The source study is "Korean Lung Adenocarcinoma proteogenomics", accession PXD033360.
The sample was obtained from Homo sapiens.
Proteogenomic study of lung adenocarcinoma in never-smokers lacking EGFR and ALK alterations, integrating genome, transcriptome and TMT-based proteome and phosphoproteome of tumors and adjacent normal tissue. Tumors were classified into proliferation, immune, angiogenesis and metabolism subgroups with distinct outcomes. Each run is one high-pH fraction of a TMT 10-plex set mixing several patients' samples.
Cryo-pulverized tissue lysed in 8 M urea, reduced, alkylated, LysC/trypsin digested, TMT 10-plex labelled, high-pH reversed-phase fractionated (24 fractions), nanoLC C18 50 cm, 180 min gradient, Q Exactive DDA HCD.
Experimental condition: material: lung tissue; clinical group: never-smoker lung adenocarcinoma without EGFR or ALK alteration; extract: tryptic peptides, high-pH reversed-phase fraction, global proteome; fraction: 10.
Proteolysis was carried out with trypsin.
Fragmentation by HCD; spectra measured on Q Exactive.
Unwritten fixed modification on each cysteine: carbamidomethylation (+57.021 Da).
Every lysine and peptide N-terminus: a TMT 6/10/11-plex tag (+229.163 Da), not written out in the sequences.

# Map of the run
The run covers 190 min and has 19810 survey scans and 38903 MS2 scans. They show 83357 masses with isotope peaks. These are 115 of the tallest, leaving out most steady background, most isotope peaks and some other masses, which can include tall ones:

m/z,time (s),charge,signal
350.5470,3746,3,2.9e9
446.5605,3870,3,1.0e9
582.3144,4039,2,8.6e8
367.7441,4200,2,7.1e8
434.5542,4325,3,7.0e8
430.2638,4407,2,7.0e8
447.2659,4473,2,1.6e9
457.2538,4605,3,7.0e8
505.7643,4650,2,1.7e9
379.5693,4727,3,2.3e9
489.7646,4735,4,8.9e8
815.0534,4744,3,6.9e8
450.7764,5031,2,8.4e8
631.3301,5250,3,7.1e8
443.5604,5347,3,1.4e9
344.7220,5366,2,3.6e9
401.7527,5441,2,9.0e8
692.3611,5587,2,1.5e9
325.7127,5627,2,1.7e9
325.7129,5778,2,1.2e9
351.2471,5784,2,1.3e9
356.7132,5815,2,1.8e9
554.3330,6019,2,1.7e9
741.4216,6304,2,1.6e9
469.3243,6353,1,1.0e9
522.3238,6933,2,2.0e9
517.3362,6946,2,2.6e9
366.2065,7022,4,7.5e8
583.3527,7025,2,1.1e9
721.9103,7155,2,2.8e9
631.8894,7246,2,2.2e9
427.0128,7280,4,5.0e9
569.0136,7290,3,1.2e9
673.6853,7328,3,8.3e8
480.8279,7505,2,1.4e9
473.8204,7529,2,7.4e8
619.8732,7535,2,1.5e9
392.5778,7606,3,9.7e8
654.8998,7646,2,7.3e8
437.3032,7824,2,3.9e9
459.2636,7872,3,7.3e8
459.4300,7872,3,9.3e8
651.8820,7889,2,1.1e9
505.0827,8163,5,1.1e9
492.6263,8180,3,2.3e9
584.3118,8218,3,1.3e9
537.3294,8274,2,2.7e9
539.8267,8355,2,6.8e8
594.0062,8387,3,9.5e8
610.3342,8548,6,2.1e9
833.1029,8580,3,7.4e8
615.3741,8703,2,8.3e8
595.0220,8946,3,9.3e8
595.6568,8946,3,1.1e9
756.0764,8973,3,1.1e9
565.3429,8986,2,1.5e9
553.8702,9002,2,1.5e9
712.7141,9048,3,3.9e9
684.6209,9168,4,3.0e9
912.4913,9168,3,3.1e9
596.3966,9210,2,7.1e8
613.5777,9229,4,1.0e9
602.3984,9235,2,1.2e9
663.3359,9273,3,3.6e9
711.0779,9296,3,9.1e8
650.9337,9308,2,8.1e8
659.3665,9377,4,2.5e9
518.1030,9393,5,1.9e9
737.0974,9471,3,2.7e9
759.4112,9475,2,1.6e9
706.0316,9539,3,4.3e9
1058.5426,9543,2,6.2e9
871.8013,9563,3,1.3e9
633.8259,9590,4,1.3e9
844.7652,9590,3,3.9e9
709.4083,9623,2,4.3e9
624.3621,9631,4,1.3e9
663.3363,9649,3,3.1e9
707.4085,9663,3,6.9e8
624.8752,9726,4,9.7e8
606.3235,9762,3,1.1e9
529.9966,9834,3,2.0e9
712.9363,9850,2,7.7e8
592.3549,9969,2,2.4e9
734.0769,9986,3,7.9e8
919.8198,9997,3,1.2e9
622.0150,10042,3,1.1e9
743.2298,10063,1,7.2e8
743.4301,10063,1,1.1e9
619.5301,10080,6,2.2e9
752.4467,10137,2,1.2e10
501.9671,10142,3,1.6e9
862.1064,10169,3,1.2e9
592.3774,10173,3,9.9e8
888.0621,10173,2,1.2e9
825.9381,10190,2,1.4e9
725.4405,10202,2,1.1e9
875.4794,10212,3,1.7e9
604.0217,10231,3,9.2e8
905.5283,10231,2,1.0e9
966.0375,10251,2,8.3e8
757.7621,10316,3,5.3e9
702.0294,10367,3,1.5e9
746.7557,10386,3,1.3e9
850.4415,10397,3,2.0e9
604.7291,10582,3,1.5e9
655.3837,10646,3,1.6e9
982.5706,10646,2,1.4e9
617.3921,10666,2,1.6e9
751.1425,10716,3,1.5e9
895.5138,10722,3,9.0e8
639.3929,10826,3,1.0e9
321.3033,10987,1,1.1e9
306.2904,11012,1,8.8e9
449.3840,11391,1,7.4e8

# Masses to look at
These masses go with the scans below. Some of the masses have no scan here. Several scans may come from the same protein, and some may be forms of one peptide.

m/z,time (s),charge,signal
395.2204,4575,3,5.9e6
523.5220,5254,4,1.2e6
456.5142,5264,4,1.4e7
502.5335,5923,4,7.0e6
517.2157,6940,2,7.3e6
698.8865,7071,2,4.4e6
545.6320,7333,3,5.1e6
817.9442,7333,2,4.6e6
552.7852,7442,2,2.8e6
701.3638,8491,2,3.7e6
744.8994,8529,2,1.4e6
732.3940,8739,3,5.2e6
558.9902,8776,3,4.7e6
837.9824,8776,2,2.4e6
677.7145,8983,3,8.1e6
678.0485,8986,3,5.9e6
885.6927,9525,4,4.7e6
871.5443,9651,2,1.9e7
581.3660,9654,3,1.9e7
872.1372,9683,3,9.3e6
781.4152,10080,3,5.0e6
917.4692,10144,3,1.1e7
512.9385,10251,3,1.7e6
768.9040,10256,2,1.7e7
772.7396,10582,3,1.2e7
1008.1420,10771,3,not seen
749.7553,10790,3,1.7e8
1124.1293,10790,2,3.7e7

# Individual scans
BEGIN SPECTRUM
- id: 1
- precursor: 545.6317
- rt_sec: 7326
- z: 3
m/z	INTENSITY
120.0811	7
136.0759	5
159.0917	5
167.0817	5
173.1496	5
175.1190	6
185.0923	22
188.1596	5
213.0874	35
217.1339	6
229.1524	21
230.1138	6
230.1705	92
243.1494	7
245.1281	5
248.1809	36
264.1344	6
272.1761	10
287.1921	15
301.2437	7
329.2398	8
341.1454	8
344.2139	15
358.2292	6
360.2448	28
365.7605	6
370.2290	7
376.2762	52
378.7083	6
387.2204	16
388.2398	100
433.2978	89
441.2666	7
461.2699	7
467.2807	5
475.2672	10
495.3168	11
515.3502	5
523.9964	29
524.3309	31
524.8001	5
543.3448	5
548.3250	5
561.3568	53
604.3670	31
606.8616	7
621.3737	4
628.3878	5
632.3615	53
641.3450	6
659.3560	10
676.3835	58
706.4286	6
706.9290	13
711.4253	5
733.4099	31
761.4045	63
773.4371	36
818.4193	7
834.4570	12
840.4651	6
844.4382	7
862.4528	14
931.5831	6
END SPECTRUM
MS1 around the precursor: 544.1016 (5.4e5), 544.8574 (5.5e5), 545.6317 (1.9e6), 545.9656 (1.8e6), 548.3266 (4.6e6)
Best hit: GTPFETPDQGK
How sure: high, 99%
Fragment matches:
376.2762 y1
433.2978 y2
561.3568 y3
676.3835 y4
773.4371 y5
387.2204 y5++
287.1921 b1
388.2398 b2
632.3615 b4
761.4045 b5
862.4528 b6
543.3448 y3-H2O
659.3560 y4-NH3
378.7083 y5-NH3++
370.2290 b2-H2O
467.2807 b3-H2O
844.4382 b6-H2O
360.2448 a2
604.3670 a4
733.4099 a5
834.4570 a6
185.0923 int(PD-CO)
213.0874 int(PD)
217.1339 int(PF-CO)
245.1281 int(PF)
341.1454 int(PDQ)
120.0811 immonium F
230.1705 cleaved tag

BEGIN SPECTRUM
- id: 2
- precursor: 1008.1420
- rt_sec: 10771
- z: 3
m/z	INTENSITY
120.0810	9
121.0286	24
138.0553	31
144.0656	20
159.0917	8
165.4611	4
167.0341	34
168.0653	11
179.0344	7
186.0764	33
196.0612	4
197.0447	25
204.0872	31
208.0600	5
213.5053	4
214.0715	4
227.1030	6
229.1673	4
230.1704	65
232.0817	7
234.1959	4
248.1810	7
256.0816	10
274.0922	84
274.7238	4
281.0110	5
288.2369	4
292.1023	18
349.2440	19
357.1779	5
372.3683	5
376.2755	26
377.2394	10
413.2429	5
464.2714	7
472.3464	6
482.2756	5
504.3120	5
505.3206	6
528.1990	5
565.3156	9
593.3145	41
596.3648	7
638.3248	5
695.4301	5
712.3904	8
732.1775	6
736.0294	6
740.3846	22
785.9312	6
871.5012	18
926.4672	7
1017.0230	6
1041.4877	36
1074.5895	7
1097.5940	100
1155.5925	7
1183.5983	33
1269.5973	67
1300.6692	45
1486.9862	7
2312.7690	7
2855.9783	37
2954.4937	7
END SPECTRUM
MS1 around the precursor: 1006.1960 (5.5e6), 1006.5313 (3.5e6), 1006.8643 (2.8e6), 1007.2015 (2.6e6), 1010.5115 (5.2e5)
Best hit: FSEFWDLDPEVRPTSAVAA and O-linked sugar of composition HexNAc1Hex1NeuAc1 (+656.228 Da), position not fixed by the fragments
How sure: fairly high, 90%
Fragment matches:
871.5012 y9
1097.5940 y11
377.2394 b1
464.2714 b2
593.3145 b3
740.3846 b4
926.4672 b5
1041.4877 b6
1269.5973 b8
349.2440 a1
565.3156 a3
712.3904 a4
138.0553 ox HexNAc fragment
144.0656 ox HexNAc fragment
168.0653 ox HexNAc-2H2O
186.0764 ox HexNAc-H2O
204.0872 ox HexNAc
274.0922 ox NeuAc-H2O
292.1023 ox NeuAc
1183.5983 Y0++
227.1030 int(PE)
357.1779 int(PTSA)
482.2756 int(PEVR)
120.0810 immonium F
159.0917 immonium W
230.1704 cleaved tag

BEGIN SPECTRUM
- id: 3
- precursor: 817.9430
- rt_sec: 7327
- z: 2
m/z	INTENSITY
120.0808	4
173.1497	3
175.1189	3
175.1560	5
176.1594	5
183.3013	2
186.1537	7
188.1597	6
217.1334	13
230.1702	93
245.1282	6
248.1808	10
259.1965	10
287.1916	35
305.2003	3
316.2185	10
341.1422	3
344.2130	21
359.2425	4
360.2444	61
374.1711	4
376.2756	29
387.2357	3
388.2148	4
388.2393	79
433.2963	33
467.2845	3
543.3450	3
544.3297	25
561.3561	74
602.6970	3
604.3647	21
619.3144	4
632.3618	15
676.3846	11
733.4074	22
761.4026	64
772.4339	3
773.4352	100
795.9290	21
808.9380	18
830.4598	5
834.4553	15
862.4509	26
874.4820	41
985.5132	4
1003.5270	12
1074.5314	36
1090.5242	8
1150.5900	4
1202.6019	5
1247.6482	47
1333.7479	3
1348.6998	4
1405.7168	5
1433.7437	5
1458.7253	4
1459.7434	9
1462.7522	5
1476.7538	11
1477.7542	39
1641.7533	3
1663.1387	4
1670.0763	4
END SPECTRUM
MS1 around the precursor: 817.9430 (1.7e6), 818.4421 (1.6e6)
Same neutral mass as scan 1, in a different charge state and at about the same time. Recurring here: scan 1's b4, b5, b6, y1, y2, y3, y4 and y5.
Best hit: GTPFETPDQGK
How sure: high, 99%
Fragment matches:
376.2756 y1
433.2963 y2
561.3561 y3
676.3846 y4
773.4352 y5
874.4820 y6
1003.5270 y7
1150.5900 y8
1247.6482 y9
1348.6998 y10
287.1916 b1
388.2393 b2
632.3618 b4
761.4026 b5
862.4509 b6
1074.5314 b8
543.3450 y3-H2O
544.3297 y3-NH3
985.5132 y7-H2O
467.2845 b3-H2O
259.1965 a1
360.2444 a2
604.3647 a4
733.4074 a5
834.4553 a6
808.9380 p-H2O++
217.1334 int(PF-CO)
245.1282 int(PF)
374.1711 int(PFE)
120.0808 immonium F
230.1702 cleaved tag

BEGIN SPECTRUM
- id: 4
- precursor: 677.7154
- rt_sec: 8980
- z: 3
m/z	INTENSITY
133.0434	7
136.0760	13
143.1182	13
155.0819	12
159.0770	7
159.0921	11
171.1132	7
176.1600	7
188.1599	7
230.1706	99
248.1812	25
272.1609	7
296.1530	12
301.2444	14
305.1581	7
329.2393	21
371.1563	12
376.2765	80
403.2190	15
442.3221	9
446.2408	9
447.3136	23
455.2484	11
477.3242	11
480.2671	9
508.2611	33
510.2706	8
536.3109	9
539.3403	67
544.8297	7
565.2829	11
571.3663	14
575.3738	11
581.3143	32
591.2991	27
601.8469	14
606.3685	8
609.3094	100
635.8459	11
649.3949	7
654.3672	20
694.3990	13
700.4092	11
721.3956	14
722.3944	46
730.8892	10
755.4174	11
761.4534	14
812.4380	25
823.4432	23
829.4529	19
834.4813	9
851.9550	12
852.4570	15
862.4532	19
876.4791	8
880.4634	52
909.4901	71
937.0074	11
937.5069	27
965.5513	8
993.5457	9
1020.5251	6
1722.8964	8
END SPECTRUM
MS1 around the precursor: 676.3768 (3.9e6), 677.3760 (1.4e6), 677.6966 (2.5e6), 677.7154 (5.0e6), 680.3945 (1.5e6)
Best hit: VLEEELGRDWQAK
How sure: high, 99%
Fragment matches:
376.2765 y1
447.3136 y2
575.3738 y3
761.4534 y4
876.4791 y5
601.8469 y8++
730.8892 y10++
851.9550 y12++
329.2393 b1
442.3221 b2
571.3663 b3
700.4092 b4
829.4529 b5
635.8459 b9++
301.2444 a1
159.0921 immonium W
230.1706 cleaved tag
852.4570 y12++ isotope

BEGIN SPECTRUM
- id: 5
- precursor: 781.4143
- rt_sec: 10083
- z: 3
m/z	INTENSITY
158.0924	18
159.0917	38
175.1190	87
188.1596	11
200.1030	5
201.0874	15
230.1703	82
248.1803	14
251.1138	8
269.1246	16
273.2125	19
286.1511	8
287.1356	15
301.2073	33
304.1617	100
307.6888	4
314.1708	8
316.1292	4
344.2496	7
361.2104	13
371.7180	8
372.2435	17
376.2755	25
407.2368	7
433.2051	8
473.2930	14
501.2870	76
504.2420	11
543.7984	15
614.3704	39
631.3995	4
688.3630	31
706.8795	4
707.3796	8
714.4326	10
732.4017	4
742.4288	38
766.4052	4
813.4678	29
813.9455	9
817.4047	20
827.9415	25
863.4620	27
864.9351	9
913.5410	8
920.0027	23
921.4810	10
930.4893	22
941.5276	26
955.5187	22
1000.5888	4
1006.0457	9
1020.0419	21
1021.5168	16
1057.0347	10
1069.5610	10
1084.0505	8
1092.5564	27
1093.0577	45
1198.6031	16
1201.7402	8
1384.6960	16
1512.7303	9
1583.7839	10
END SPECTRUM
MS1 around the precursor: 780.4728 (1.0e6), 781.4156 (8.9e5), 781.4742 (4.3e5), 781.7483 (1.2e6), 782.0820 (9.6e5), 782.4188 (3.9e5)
Best hit: AAELQAQWERLEALAEER
How sure: high, 99%
Fragment matches:
175.1190 y1
304.1617 y2
433.2051 y3
504.2420 y4
688.3630 y6
817.4047 y7
930.4893 y8
543.7984 y9++
864.9351 y14++
921.4810 y15++
1021.5168 y17++
301.2073 b1
372.2435 b2
501.2870 b3
614.3704 b4
742.4288 b5
813.4678 b6
941.5276 b7
706.8795 b10++
827.9415 b12++
863.4620 b13++
920.0027 b14++
955.5187 b15++
1020.0419 b16++
158.0924 y1-NH3
286.1511 y2-H2O
287.1356 y2-NH3
1069.5610 y9-NH3
1198.6031 y10-NH3
1384.6960 y11-NH3
1583.7839 y13-NH3
273.2125 a1
344.2496 a2
473.2930 a3
714.4326 a5
200.1030 int(QA)
201.0874 int(AE)
314.1708 int(AEL)
316.1292 int(WE)
159.0917 immonium W
230.1703 cleaved tag

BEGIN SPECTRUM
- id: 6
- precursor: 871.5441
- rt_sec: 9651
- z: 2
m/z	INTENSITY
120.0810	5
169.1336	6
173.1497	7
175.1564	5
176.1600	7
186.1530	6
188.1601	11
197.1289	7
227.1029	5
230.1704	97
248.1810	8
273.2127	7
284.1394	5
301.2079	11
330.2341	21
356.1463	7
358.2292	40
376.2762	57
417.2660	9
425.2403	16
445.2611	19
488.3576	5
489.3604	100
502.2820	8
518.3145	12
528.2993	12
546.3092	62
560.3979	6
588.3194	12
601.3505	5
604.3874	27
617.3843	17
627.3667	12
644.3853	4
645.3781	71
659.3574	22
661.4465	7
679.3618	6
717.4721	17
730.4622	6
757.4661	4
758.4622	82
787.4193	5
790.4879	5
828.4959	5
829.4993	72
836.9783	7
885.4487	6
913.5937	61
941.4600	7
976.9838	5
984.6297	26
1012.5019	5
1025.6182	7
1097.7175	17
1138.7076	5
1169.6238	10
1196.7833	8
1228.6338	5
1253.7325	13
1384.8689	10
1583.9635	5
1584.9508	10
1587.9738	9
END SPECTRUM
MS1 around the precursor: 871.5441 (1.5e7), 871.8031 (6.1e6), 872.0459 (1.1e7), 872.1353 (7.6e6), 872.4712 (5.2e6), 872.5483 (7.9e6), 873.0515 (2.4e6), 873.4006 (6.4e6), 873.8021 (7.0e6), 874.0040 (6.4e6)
Best hit: QSTVLAPVIDLK
How sure: high, 99%
Fragment matches:
376.2762 y1
489.3604 y2
604.3874 y3
717.4721 y4
913.5937 y6
984.6297 y7
1097.7175 y8
1196.7833 y9
1384.8689 y11
358.2292 b1
445.2611 b2
546.3092 b3
645.3781 b4
758.4622 b5
829.4993 b6
1025.6182 b8
1138.7076 b9
1253.7325 b10
528.2993 b3-H2O
627.3667 b4-H2O
330.2341 a1
417.2660 a2
518.3145 a3
617.3843 a4
730.4622 a5
169.1336 int(PV-CO)
197.1289 int(PV)
425.2403 int(PVID)
230.1704 cleaved tag
Probable co-eluting peptide: AYTNFDAERDALNIETAIK [z=3] - y3 560.3979, y4 661.4465, b4 679.3618, y5 790.4879, b6 941.4600, b7 1012.5019

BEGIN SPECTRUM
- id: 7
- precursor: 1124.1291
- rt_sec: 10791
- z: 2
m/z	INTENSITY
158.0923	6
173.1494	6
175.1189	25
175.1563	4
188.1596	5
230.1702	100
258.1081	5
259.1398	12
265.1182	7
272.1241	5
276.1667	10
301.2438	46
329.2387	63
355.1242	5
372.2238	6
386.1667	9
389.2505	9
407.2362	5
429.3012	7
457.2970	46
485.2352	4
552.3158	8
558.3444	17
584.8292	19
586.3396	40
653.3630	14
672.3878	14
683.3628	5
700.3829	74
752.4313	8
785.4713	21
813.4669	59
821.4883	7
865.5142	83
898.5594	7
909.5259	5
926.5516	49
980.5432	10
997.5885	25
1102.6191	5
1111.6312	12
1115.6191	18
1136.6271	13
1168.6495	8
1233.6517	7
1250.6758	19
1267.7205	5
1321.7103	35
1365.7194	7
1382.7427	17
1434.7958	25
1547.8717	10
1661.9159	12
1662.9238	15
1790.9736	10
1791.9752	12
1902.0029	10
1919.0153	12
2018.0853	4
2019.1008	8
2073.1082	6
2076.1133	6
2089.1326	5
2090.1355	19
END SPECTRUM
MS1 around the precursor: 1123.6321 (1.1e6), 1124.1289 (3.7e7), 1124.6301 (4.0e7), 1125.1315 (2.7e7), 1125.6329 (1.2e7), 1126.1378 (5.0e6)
Best hit: VQENLLANGVDLVTYITR
How sure: high, 99%
Fragment matches:
175.1189 y1
276.1667 y2
389.2505 y3
552.3158 y4
653.3630 y5
752.4313 y6
865.5142 y7
980.5432 y8
1136.6271 y10
1250.6758 y11
1321.7103 y12
1434.7958 y13
1547.8717 y14
1661.9159 y15
1790.9736 y16
1919.0153 y17
329.2387 b1
457.2970 b2
586.3396 b3
700.3829 b4
813.4669 b5
926.5516 b6
997.5885 b7
1111.6312 b8
1168.6495 b9
1267.7205 b10
1382.7427 b11
158.0923 y1-NH3
259.1398 y2-NH3
372.2238 y3-NH3
1233.6517 y11-NH3
1902.0029 y17-NH3
683.3628 b4-NH3
909.5259 b6-NH3
1365.7194 b11-NH3
301.2438 a1
429.3012 a2
558.3444 a3
672.3878 a4
785.4713 a5
898.5594 a6
1115.6191 p-NH3++
258.1081 int(QE)
265.1182 int(TY)
272.1241 int(GVD)
386.1667 int(NGVD)
485.2352 int(QENL)
230.1702 cleaved tag
1662.9238 y15 isotope
1791.9752 y16 isotope

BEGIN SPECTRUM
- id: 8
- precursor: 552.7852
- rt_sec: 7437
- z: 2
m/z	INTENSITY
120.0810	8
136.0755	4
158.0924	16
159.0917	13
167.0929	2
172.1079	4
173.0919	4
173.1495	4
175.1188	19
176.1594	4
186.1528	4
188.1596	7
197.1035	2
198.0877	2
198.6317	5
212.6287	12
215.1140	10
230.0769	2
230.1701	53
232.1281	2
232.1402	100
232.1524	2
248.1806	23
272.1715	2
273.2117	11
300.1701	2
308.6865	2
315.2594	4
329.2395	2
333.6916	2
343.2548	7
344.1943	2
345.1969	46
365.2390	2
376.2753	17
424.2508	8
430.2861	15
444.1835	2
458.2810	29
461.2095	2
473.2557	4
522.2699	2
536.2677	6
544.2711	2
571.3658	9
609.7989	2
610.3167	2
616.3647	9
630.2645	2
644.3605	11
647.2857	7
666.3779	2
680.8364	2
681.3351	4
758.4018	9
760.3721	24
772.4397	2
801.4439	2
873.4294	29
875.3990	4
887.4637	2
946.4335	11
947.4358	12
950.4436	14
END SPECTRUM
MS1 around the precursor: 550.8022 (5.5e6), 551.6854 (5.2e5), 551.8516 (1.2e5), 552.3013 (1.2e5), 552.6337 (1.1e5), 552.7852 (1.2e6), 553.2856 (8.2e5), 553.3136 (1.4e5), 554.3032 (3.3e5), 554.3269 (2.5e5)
Best hit: DLWNDGR
How sure: high, 99%
Fragment matches:
175.1188 y1
232.1402 y2
461.2095 y4
647.2857 y5
760.3721 y6
345.1969 b1
458.2810 b2
644.3605 b3
758.4018 b4
873.4294 b5
158.0924 y1-NH3
215.1140 y2-NH3
444.1835 y4-NH3
630.2645 y5-NH3
430.2861 a2
616.3647 a3
544.2711 p-NH3++
230.0769 int(ND)
300.1701 int(LW)
159.0917 immonium W
230.1701 cleaved tag

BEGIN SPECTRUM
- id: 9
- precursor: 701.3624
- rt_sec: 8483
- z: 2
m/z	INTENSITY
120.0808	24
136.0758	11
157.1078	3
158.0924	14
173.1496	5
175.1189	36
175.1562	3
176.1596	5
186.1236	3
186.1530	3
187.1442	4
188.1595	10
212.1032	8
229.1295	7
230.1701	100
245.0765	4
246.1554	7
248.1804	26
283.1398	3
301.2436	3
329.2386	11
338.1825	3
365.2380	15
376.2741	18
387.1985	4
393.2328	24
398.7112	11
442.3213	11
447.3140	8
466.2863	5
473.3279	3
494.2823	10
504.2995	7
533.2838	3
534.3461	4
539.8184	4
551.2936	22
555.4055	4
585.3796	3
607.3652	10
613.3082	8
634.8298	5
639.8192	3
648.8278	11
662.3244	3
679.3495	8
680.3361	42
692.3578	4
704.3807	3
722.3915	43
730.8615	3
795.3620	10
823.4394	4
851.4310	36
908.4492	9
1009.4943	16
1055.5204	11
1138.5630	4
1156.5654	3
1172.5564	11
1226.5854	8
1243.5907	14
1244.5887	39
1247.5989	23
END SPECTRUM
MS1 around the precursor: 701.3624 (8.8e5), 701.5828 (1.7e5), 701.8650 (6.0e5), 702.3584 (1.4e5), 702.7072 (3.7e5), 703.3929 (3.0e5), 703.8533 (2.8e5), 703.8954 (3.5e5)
Best hit: YTLDEFGTAR
How sure: high, 99%
Fragment matches:
175.1189 y1
246.1554 y2
551.2936 y5
680.3361 y6
795.3620 y7
908.4492 y8
1009.4943 y9
393.2328 b1
494.2823 b2
607.3652 b3
722.3915 b4
851.4310 b5
1055.5204 b7
1156.5654 b8
157.1078 y1-H2O
158.0924 y1-NH3
229.1295 y2-NH3
387.1985 y4-NH3
533.2838 y5-H2O
662.3244 y6-H2O
704.3807 b4-H2O
1138.5630 b8-H2O
365.2380 a1
466.2863 a2
823.4394 a5
692.3578 p-H2O++
245.0765 int(DE)
120.0808 immonium F
136.0758 immonium Y
230.1701 cleaved tag

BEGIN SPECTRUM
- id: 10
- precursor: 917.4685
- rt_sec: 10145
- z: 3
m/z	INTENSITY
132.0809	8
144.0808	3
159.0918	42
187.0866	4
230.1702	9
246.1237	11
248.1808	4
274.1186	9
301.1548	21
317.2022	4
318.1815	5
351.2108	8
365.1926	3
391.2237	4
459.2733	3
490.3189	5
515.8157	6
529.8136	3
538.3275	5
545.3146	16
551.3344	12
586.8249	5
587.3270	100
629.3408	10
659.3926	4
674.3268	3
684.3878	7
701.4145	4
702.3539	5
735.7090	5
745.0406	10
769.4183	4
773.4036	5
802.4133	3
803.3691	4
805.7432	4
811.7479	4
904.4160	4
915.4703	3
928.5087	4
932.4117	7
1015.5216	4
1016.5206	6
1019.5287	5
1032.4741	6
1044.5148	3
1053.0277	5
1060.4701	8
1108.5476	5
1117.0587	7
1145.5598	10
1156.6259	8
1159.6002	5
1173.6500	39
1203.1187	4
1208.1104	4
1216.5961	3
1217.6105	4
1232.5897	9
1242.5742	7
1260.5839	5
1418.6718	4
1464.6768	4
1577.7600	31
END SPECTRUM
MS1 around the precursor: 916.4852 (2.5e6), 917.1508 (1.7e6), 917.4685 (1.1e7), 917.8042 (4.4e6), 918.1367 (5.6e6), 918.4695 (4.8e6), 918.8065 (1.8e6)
Best hit: SIDRPFIDPQRYEEEQLSWL
How sure: fairly high, 90%
Fragment matches:
318.1815 y2
1577.7600 y12
1217.6105 y19++
317.2022 b1
545.3146 b3
701.4145 b4
351.2108 b4++
529.8136 b7++
1173.6500 b8
587.3270 b8++
1053.0277 b15++
1117.0587 b16++
684.3878 b4-NH3
391.2237 b5-NH3++
928.5087 b6-NH3
1156.6259 b8-NH3
769.4183 b11-NH3++
915.4703 b13-NH3++
1044.5148 b15-NH3++
1108.5476 b16-NH3++
1208.1104 b18-H2O++
246.1237 int(SW-CO)
274.1186 int(SW)
674.3268 int(PQRYE)
803.3691 int(PQRYEE)
159.0918 immonium W
230.1702 cleaved tag

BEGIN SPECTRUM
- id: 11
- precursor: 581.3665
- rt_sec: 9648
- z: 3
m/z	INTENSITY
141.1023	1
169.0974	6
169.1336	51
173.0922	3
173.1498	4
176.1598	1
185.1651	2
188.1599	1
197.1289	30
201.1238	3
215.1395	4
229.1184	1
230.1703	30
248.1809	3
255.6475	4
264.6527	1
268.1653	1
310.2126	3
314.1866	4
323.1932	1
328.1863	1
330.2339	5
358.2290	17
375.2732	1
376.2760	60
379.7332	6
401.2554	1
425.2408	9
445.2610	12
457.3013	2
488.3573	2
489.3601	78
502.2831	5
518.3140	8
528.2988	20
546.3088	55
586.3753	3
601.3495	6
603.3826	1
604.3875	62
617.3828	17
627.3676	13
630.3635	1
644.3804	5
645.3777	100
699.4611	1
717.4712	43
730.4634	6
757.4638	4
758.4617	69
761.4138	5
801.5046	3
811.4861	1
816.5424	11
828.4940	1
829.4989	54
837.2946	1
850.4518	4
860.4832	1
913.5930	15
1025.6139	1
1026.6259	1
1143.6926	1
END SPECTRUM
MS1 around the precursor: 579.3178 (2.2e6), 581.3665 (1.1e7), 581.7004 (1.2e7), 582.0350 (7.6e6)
The same neutral mass as scan 6, in a different charge state and at about the same time. Recurring here: that scan's b5, b6, b8, y1, y2, y3, y4 and y6.
Best hit: QSTVLAPVIDLK
How sure: high, 99%
Fragment matches:
376.2760 y1
489.3601 y2
604.3875 y3
717.4712 y4
816.5424 y5
913.5930 y6
457.3013 y6++
358.2290 b1
445.2610 b2
546.3088 b3
645.3777 b4
758.4617 b5
829.4989 b6
1025.6139 b8
586.3753 y3-H2O
699.4611 y4-H2O
528.2988 b3-H2O
627.3676 b4-H2O
811.4861 b6-H2O
330.2339 a1
518.3140 a3
617.3828 a4
730.4634 a5
801.5046 a6
141.1023 int(AP-CO)
169.0974 int(AP)
169.1336 int(PV-CO)
197.1289 int(PV)
201.1238 int(TV)
229.1184 int(ID)
268.1653 int(APV)
310.2126 int(PVI)
328.1863 int(VID)
425.2408 int(PVID)
230.1703 cleaved tag
1026.6259 b8 isotope

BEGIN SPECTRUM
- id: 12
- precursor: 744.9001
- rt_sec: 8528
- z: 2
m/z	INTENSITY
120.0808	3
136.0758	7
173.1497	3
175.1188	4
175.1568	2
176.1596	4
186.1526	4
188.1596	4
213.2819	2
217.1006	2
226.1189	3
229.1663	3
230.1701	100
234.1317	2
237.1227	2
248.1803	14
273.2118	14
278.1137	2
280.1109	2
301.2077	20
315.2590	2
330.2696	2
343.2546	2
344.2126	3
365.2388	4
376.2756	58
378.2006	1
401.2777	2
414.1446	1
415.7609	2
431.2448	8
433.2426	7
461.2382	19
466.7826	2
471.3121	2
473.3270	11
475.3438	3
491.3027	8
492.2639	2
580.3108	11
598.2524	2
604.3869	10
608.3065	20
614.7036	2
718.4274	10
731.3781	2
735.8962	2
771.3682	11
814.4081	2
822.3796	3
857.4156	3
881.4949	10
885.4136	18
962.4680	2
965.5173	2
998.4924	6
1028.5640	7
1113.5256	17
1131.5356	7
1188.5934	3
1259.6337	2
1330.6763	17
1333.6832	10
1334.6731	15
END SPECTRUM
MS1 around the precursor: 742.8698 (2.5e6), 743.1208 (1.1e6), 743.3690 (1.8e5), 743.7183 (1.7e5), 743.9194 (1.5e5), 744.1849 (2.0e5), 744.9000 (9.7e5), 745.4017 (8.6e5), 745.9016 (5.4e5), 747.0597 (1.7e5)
Best hit: ACFYNLDK
How sure: high, 99%
Fragment matches:
376.2756 y1
491.3027 y2
604.3869 y3
718.4274 y4
881.4949 y5
1028.5640 y6
1188.5934 y7
301.2077 b1
461.2382 b2
608.3065 b3
771.3682 b4
885.4136 b5
998.4924 b6
1113.5256 b7
273.2118 a1
433.2426 a2
580.3108 a3
857.4156 a5
735.8962 p-H2O++
278.1137 int(YN)
120.0808 immonium F
136.0758 immonium Y
230.1701 cleaved tag

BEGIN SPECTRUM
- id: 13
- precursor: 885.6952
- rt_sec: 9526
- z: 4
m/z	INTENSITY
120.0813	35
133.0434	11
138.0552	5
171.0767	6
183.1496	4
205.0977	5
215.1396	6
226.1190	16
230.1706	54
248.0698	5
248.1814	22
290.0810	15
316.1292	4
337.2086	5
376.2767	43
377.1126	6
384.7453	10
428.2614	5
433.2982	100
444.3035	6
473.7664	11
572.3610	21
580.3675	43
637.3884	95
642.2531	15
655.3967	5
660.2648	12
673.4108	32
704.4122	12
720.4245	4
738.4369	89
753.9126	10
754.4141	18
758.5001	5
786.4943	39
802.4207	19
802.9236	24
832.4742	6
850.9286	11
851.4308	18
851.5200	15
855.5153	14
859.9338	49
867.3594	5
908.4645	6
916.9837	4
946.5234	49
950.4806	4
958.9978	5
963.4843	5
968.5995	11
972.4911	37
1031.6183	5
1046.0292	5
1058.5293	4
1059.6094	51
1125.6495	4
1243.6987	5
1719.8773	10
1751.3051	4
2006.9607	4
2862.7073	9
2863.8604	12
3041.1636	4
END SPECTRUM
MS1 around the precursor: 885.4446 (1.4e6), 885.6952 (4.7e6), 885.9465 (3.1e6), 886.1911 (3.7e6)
Best hit: TIQTICLPSM[Oxidation]YNDPQFGTSCEITGFGK
How sure: medium, 75%
Runners-up: TIQTICLPSMYNDP[Oxidation]QFGTSCEITGFGK, very low, 15%
The site of the modification is ambiguous.
Fragment matches (top candidate):
376.2767 y1
433.2982 y2
580.3675 y3
637.3884 y4
738.4369 y5
851.5200 y6
444.3035 b2
572.3610 b3
673.4108 b4
786.4943 b5
946.5234 b6
1059.6094 b7
1243.6987 b9
720.4245 y5-H2O
655.3967 b4-H2O
758.5001 a5
1031.6183 a7
205.0977 int(FG)
215.1396 int(TI)
226.1190 int(PQ)
248.0698 int(SC)
290.0810 int(CE)
377.1126 int(SCE)
120.0813 immonium F
133.0434 immonium C(cam)
230.1706 cleaved tag

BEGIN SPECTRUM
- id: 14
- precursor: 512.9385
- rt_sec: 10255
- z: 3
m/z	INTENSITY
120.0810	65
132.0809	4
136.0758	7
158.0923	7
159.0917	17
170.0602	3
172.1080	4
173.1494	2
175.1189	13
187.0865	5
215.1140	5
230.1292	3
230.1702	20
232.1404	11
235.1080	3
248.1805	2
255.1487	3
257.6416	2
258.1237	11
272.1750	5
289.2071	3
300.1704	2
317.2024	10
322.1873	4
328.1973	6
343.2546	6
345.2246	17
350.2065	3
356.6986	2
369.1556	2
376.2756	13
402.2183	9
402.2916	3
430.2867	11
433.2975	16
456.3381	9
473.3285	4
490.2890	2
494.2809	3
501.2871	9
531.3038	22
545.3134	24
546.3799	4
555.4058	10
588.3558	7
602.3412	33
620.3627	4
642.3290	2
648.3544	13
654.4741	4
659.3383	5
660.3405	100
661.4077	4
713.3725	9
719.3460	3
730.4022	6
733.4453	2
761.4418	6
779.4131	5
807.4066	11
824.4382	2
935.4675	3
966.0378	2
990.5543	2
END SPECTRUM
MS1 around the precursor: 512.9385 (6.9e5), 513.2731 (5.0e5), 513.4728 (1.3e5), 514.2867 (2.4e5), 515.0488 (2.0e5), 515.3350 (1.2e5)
Best hit: SLDDFQAWLGR
How sure: high, 99%
Fragment matches:
175.1189 y1
232.1404 y2
345.2246 y3
531.3038 y4
602.3412 y5
730.4022 y6
317.2024 b1
430.2867 b2
545.3134 b3
660.3405 b4
807.4066 b5
935.4675 b6
158.0923 y1-NH3
215.1140 y2-NH3
328.1973 y3-NH3
257.6416 y4-NH3++
713.3725 y6-NH3
642.3290 b4-H2O
289.2071 a1
402.2916 a2
779.4131 a5
230.1292 int(AW-CO)
258.1237 int(AW)
272.1750 int(WL-CO)
300.1704 int(WL)
120.0810 immonium F
159.0917 immonium W
230.1702 cleaved tag
Probable co-eluting peptide: GDVFLLDLGK [z=3] - y1 376.2756, b2 402.2183, y2 433.2975, b3 501.2871, y3 546.3799, b4 648.3544, y4 661.4077, b5 761.4418

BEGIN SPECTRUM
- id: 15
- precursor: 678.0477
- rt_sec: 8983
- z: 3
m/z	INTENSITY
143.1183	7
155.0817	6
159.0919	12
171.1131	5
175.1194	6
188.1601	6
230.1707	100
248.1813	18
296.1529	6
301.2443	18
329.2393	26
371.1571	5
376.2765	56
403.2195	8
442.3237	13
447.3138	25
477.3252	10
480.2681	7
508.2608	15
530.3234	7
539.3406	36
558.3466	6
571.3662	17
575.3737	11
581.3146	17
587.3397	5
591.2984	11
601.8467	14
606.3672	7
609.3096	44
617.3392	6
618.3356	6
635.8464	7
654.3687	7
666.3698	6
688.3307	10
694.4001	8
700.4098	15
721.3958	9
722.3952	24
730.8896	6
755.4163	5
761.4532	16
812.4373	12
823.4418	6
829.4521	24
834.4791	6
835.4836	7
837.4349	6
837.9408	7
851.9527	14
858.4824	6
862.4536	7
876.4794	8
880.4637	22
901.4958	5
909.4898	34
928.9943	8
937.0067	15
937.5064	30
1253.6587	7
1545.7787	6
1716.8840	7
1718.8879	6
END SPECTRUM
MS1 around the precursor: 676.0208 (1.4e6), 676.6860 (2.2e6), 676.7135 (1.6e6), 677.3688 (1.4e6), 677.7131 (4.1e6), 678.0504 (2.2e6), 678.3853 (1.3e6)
Best hit: VLEEELGRDWQAK at M+1
How sure: high, 99%
Fragment matches:
376.2765 y1
447.3138 y2
575.3737 y3
761.4532 y4
876.4794 y5
601.8467 y8++
666.3698 y9++
730.8896 y10++
851.9527 y12++
329.2393 b1
442.3237 b2
571.3662 b3
700.4098 b4
829.4521 b5
635.8464 b9++
558.3466 y3-NH3
1253.6587 b9-NH3
301.2443 a1
159.0919 immonium W
230.1707 cleaved tag

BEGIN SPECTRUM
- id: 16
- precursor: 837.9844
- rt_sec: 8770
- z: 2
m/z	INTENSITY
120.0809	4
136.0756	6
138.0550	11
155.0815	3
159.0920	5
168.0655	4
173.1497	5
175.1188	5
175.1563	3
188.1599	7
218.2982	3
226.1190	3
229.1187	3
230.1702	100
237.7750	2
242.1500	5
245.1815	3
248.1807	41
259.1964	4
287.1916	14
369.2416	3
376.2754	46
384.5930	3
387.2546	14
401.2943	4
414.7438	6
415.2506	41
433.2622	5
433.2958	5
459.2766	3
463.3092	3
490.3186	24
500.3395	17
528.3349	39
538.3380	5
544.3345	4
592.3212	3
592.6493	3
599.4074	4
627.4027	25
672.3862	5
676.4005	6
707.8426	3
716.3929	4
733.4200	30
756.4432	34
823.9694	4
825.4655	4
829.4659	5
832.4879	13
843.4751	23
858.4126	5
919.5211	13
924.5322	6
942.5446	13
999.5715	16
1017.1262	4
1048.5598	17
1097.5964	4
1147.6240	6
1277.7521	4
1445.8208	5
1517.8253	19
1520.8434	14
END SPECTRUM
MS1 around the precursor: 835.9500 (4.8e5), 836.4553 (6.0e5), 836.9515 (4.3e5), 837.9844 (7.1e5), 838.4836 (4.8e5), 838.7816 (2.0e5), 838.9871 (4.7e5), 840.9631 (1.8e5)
Best hit: GQLVESVGWNK
How sure: high, 99%
Fragment matches:
376.2754 y1
490.3186 y2
676.4005 y3
733.4200 y4
832.4879 y5
919.5211 y6
1048.5598 y7
1147.6240 y8
287.1916 b1
415.2506 b2
528.3349 b3
627.4027 b4
756.4432 b5
843.4751 b6
942.5446 b7
999.5715 b8
716.3929 y4-NH3
825.4655 b6-H2O
924.5322 b7-H2O
259.1964 a1
387.2546 a2
500.3395 a3
599.4074 a4
829.4659 p-NH3++
229.1187 int(VE)
242.1500 int(QL)
159.0920 immonium W
230.1702 cleaved tag

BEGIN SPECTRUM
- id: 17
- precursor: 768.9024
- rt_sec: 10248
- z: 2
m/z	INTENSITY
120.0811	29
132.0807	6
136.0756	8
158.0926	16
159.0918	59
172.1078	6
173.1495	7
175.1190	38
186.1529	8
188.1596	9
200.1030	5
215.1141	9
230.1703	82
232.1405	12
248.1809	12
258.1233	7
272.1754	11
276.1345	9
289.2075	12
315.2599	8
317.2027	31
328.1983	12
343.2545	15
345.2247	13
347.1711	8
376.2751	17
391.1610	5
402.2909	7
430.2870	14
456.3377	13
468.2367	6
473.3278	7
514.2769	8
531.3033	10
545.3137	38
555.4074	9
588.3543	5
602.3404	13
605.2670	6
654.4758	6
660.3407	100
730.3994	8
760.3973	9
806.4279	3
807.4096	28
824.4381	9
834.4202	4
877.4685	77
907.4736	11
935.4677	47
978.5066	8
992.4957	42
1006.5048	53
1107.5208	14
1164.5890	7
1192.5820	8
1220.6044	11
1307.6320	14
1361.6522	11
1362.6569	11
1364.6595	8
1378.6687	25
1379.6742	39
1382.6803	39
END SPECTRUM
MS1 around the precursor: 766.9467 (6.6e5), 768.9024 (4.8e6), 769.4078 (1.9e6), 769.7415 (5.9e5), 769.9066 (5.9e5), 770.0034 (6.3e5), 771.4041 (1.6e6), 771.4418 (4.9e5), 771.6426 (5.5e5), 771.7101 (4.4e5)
The same neutral mass as scan 14, in a different charge state and at about the same time. Shared peaks include that scan's b5, b6, y1, y2, y3, y4, y5 and y6.
Best hit: SLDDFQAWLGR
How sure: high, 99%
Fragment matches:
175.1190 y1
232.1405 y2
345.2247 y3
531.3033 y4
602.3404 y5
730.3994 y6
877.4685 y7
992.4957 y8
1107.5208 y9
1220.6044 y10
317.2027 b1
430.2870 b2
545.3137 b3
660.3407 b4
807.4096 b5
935.4677 b6
1006.5048 b7
1192.5820 b8
158.0926 y1-NH3
215.1141 y2-NH3
328.1983 y3-NH3
514.2769 y4-NH3
289.2075 a1
402.2909 a2
907.4736 a6
978.5066 a7
1164.5890 a8
760.3973 p-NH3++
172.1078 int(QA-CO)
200.1030 int(QA)
258.1233 int(AW)
276.1345 int(FQ)
347.1711 int(FQA)
391.1610 int(DFQ)
120.0811 immonium F
159.0918 immonium W
230.1703 cleaved tag

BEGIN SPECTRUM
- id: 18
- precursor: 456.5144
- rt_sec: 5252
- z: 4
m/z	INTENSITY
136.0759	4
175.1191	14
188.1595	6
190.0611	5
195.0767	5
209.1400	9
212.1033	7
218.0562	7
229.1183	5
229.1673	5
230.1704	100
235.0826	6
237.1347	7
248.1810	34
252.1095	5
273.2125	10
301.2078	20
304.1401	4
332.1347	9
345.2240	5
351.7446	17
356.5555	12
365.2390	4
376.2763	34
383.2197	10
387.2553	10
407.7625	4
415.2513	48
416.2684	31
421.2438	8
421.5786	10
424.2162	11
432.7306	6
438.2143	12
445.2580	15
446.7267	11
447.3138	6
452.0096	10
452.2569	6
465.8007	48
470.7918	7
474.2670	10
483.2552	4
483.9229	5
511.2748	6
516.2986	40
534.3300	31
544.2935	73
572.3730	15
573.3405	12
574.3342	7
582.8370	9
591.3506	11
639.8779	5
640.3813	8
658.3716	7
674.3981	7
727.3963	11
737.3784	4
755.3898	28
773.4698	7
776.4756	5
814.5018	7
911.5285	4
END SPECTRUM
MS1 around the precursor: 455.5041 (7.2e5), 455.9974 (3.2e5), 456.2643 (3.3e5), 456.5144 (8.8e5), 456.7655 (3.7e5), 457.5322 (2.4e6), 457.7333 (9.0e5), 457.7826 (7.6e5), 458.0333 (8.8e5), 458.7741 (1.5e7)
Best hit: ANEPNHVELGRK at M+1
How sure: high, 99%
Fragment matches:
376.2763 y1
351.7446 y4++
416.2684 y5++
465.8007 y6++
534.3300 y7++
356.5555 y7+++
591.3506 y8++
639.8779 y9++
301.2078 b1
415.2513 b2
544.2935 b3
755.3898 b5
446.7267 b6++
572.3730 y3-NH3
814.5018 y5-NH3
582.8370 y8-NH3++
737.3784 b5-H2O
438.2143 b6-NH3++
273.2125 a1
387.2553 a2
516.2986 a3
727.3963 a5
452.0096 p-NH3++++
209.1400 int(HV-CO)
212.1033 int(PN)
229.1183 int(VE)
237.1347 int(HV)
252.1095 int(NH)
230.1704 cleaved tag
452.2569 p-NH3++++ isotope
640.3813 y9++ isotope

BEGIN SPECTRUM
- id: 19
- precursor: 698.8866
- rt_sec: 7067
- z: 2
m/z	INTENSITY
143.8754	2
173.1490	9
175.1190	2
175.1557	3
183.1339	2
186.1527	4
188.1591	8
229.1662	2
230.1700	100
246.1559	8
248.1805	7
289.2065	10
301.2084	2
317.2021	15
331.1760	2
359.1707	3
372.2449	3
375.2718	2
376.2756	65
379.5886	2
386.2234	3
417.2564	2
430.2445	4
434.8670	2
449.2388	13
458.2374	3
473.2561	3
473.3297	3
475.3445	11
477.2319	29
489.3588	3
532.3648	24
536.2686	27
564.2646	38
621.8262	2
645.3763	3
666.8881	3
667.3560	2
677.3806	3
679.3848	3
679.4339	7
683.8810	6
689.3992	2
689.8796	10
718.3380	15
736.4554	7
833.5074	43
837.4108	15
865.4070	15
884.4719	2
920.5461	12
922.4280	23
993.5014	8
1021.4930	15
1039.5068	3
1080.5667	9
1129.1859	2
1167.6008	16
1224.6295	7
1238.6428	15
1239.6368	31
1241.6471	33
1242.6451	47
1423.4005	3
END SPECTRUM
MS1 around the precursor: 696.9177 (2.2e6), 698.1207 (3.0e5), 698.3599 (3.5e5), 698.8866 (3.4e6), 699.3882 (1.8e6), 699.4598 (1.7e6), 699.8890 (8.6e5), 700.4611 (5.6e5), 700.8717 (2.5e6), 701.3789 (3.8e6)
Best hit: SCSPGFGVK
How sure: high, 99%
Fragment matches:
376.2756 y1
475.3445 y2
532.3648 y3
679.4339 y4
736.4554 y5
833.5074 y6
417.2564 y6++
920.5461 y7
1080.5667 y8
317.2021 b1
477.2319 b2
564.2646 b3
718.3380 b5
865.4070 b6
922.4280 b7
1021.4930 b8
289.2065 a1
449.2388 a2
536.2686 a3
837.4108 a6
993.5014 a8
689.8796 p-H2O++
359.1707 int(PGFG)
458.2374 int(PGFGV)
230.1700 cleaved tag

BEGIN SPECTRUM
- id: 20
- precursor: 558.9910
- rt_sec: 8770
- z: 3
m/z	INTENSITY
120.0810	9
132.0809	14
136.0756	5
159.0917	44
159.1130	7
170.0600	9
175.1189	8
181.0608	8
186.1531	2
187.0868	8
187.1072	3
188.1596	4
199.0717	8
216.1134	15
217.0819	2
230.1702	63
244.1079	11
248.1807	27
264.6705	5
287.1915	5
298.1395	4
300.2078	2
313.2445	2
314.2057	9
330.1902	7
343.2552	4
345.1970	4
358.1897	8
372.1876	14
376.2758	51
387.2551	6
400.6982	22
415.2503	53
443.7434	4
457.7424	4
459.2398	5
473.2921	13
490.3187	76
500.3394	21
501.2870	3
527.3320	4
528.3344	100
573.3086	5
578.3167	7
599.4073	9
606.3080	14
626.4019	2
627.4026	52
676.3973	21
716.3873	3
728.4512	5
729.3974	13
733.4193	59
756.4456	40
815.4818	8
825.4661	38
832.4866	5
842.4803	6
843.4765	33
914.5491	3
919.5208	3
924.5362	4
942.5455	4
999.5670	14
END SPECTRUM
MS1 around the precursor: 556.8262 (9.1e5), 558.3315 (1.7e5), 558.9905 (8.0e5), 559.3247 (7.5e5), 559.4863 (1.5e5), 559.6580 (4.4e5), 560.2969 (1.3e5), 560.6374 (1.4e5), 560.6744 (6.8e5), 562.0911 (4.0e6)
The same neutral mass as scan 16, at another charge and at about the same time. Shared peaks include scan 16's b7, b8, y1, y2, y3, y4, y5 and y6.
Best hit: GQLVESVGWNK
How sure: high, 99%
Fragment matches:
376.2758 y1
490.3187 y2
676.3973 y3
733.4193 y4
832.4866 y5
919.5208 y6
287.1915 b1
415.2503 b2
528.3344 b3
627.4026 b4
756.4456 b5
843.4765 b6
942.5455 b7
999.5670 b8
473.2921 y2-NH3
330.1902 y3-NH3++
716.3873 y4-NH3
825.4661 b6-H2O
924.5362 b7-H2O
387.2551 a2
500.3394 a3
599.4073 a4
728.4512 a5
815.4818 a6
914.5491 a7
159.1130 int(SV-CO)
187.1072 int(SV)
199.0717 int(ES-H2O)
216.1134 int(GW-CO)
217.0819 int(ES)
244.1079 int(GW)
159.0917 immonium W
230.1702 cleaved tag

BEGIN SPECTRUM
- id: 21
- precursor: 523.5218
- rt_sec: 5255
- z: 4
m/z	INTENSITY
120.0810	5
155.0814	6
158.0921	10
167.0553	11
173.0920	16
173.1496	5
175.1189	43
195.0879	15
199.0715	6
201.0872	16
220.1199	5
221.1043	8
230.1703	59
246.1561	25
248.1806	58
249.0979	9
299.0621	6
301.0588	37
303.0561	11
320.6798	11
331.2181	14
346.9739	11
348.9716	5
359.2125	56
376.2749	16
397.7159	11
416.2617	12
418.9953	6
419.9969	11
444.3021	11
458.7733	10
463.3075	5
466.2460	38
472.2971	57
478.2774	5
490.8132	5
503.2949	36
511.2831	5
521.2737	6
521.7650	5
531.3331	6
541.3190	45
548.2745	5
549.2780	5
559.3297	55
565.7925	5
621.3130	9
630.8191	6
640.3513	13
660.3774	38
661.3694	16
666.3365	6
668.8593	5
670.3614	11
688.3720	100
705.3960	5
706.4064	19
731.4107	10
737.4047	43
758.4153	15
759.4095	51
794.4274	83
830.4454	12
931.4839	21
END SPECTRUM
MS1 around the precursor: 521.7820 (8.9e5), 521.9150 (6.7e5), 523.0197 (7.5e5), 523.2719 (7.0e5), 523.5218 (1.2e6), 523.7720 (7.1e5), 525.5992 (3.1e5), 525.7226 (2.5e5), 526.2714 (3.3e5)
Best hit: ELSEAAEAQHGPHSAVAR at M+2
How sure: high, 99%
Fragment matches:
175.1189 y1
246.1561 y2
416.2617 y4
503.2949 y5
640.3513 y6
320.6798 y6++
737.4047 y7
794.4274 y8
397.7159 y8++
931.4839 y9
466.2460 y9++
565.7925 y11++
359.2125 b1
472.2971 b2
559.3297 b3
688.3720 b4
759.4095 b5
830.4454 b6
158.0921 y1-NH3
521.2737 y10-H2O++
521.7650 y10-NH3++
621.3130 y12-H2O++
541.3190 b3-H2O
670.3614 b4-H2O
331.2181 a1
444.3021 a2
531.3331 a3
660.3774 a4
731.4107 a5
155.0814 int(GP)
173.0920 int(EA-CO)
195.0879 int(HG)
201.0872 int(EA)
230.1703 cleaved tag

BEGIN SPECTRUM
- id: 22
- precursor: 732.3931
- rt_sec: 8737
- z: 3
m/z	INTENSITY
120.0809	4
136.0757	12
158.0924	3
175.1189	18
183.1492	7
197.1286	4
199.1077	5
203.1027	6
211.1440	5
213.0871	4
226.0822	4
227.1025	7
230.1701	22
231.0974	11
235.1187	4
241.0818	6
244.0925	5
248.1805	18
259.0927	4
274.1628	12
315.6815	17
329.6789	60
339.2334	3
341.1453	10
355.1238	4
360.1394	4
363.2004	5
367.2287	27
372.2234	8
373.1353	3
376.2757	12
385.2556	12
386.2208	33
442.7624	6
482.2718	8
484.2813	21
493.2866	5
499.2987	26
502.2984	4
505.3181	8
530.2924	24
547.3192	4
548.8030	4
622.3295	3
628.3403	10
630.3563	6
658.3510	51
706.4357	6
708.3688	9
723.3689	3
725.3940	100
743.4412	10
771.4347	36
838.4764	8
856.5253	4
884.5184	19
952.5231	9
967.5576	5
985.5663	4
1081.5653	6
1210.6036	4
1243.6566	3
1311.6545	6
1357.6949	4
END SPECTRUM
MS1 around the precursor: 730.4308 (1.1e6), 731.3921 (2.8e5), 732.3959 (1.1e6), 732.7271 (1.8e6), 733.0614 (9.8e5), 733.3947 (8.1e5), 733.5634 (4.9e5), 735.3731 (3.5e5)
Best hit: HYQLLTEENIPENPLR
How sure: high, 99%
Fragment matches:
175.1189 y1
385.2556 y3
499.2987 y4
628.3403 y5
725.3940 y6
363.2004 y6++
838.4764 y7
952.5231 y8
1081.5653 y9
1210.6036 y10
1311.6545 y11
367.2287 b1
530.2924 b2
658.3510 b3
329.6789 b3++
771.4347 b4
386.2208 b4++
884.5184 b5
442.7624 b5++
985.5663 b6
493.2866 b6++
1243.6566 b8
622.3295 b8++
1357.6949 b9
158.0924 y1-NH3
482.2718 y4-NH3
708.3688 y6-NH3
967.5576 b6-H2O
484.2813 b6-H2O++
548.8030 b7-H2O++
339.2334 a1
502.2984 a2
630.3563 a3
743.4412 a4
856.5253 a5
183.1492 int(IP-CO)
199.1077 int(PE-CO)
203.1027 int(TE-CO)
211.1440 int(IP)
213.0871 int(TE-H2O)
226.0822 int(EN-H2O)
227.1025 int(PE)
231.0974 int(TE)
241.0818 int(EE-H2O)
244.0925 int(EN)
259.0927 int(EE)
341.1453 int(PEN)
355.1238 int(EEN-H2O)
360.1394 int(TEE)
373.1353 int(EEN)
136.0757 immonium Y
230.1701 cleaved tag

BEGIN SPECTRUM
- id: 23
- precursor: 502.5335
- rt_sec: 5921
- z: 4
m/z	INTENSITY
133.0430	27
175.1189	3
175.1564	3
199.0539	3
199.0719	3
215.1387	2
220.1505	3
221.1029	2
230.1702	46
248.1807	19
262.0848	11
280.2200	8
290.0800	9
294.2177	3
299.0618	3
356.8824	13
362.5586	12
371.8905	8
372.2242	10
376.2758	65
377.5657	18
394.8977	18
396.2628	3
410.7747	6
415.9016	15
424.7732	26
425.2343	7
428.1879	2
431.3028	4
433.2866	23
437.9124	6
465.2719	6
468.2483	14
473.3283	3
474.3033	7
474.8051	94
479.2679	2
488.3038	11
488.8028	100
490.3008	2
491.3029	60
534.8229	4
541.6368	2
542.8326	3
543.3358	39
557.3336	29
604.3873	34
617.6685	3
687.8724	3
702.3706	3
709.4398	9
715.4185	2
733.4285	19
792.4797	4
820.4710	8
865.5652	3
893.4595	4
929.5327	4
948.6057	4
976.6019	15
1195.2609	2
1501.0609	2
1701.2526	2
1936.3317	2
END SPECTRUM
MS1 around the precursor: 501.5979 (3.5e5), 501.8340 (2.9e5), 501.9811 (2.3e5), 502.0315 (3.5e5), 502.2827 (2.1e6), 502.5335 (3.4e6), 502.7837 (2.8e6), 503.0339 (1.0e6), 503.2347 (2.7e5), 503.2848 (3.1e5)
Best hit: KFGGQHCEIDK at M+1
How sure: high, 99%
Fragment matches:
376.2758 y1
491.3029 y2
604.3873 y3
733.4285 y4
893.4595 y5
294.2177 b1++
396.2628 b3++
424.7732 b4++
976.6019 b5
488.8028 b5++
557.3336 b6++
371.8905 b6+++
425.2343 b7+++
468.2483 b8+++
715.4185 y4-H2O
948.6057 a5
262.0848 int(CE-CO)
290.0800 int(CE)
133.0430 immonium C(cam)
230.1702 cleaved tag
372.2242 b6+++ isotope

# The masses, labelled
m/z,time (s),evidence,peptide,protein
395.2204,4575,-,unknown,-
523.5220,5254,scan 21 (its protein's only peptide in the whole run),ELSEAAEAQHGPHSAVAR at M+2,STX11 (rests on one peptide)
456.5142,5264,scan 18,ANEPNHVELGRK at M+1,VPS18
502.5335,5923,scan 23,KFGGQHCEIDK at M+1,PLAU
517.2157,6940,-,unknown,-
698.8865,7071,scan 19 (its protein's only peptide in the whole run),SCSPGFGVK,CD40 (rests on one peptide)
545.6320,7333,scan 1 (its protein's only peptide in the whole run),GTPFETPDQGK,ORMDL1 (or a close relative) (rests on one peptide)
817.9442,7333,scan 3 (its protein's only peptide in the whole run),GTPFETPDQGK,ORMDL1 (or a close relative) (rests on one peptide)
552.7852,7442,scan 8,DLWNDGR,STAT2
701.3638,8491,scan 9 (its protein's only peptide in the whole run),YTLDEFGTAR,COG6 (rests on one peptide)
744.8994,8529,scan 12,ACFYNLDK,RBM17
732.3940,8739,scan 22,HYQLLTEENIPENPLR,STAT2
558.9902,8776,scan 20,GQLVESVGWNK,VPS18
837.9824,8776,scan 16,GQLVESVGWNK,VPS18
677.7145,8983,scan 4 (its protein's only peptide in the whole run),VLEEELGRDWQAK,COQ8B (rests on one peptide)
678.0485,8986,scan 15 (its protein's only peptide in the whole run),VLEEELGRDWQAK at M+1,COQ8B (rests on one peptide)
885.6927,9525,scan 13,TIQTICLPSM[Oxidation]YNDPQFGTSCEITGFGK (site uncertain),PLAU
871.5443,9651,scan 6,QSTVLAPVIDLK,RBM17
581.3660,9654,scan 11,QSTVLAPVIDLK,RBM17
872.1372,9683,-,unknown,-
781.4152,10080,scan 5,AAELQAQWERLEALAEER,SPTBN2
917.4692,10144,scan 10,SIDRPFIDPQRYEEEQLSWL,VPS18
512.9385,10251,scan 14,SLDDFQAWLGR,SPTBN2
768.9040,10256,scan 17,SLDDFQAWLGR,SPTBN2
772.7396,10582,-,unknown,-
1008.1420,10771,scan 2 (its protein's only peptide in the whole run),FSEFWDLDPEVRPTSAVAA + O-linked sugar of composition HexNAc1Hex1NeuAc1 (+656.228 Da) (site open),APOC3 (rests on one peptide)
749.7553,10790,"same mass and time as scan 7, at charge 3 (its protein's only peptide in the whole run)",VQENLLANGVDLVTYITR,ATP6V1C1 (rests on one peptide)
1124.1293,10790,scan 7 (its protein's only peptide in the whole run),VQENLLANGVDLVTYITR,ATP6V1C1 (rests on one peptide)

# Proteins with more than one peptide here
- Scans 5, 14 and 17: 2 peptides of Spectrin beta chain, non-erythrocytic 2 (SPTBN2, O15020). These scans cover residues 722-739 and 1073-1083 of its 2390 residues.
- Scans 6, 11 and 12: 2 peptides of Splicing factor 45 (RBM17, Q96I25). These scans cover residues 47-58 and 384-391 of its 401 residues.
- Scans 8 and 22: 2 peptides of Signal transducer and activator of transcription 2 (STAT2, P52630). These scans cover residues 570-576 and 647-662 of its 851 residues.
- Scans 10, 16, 18 and 20: 3 peptides of Vacuolar protein sorting-associated protein 18 homolog (VPS18, Q9P253). These scans cover residues 84-95, 139-149 and 954-973 of its 973 residues.
- Scans 13 and 23: 2 peptides of Urokinase-type plasminogen activator (PLAU, P00749). These scans cover residues 56-66 and 294-320 of its 431 residues.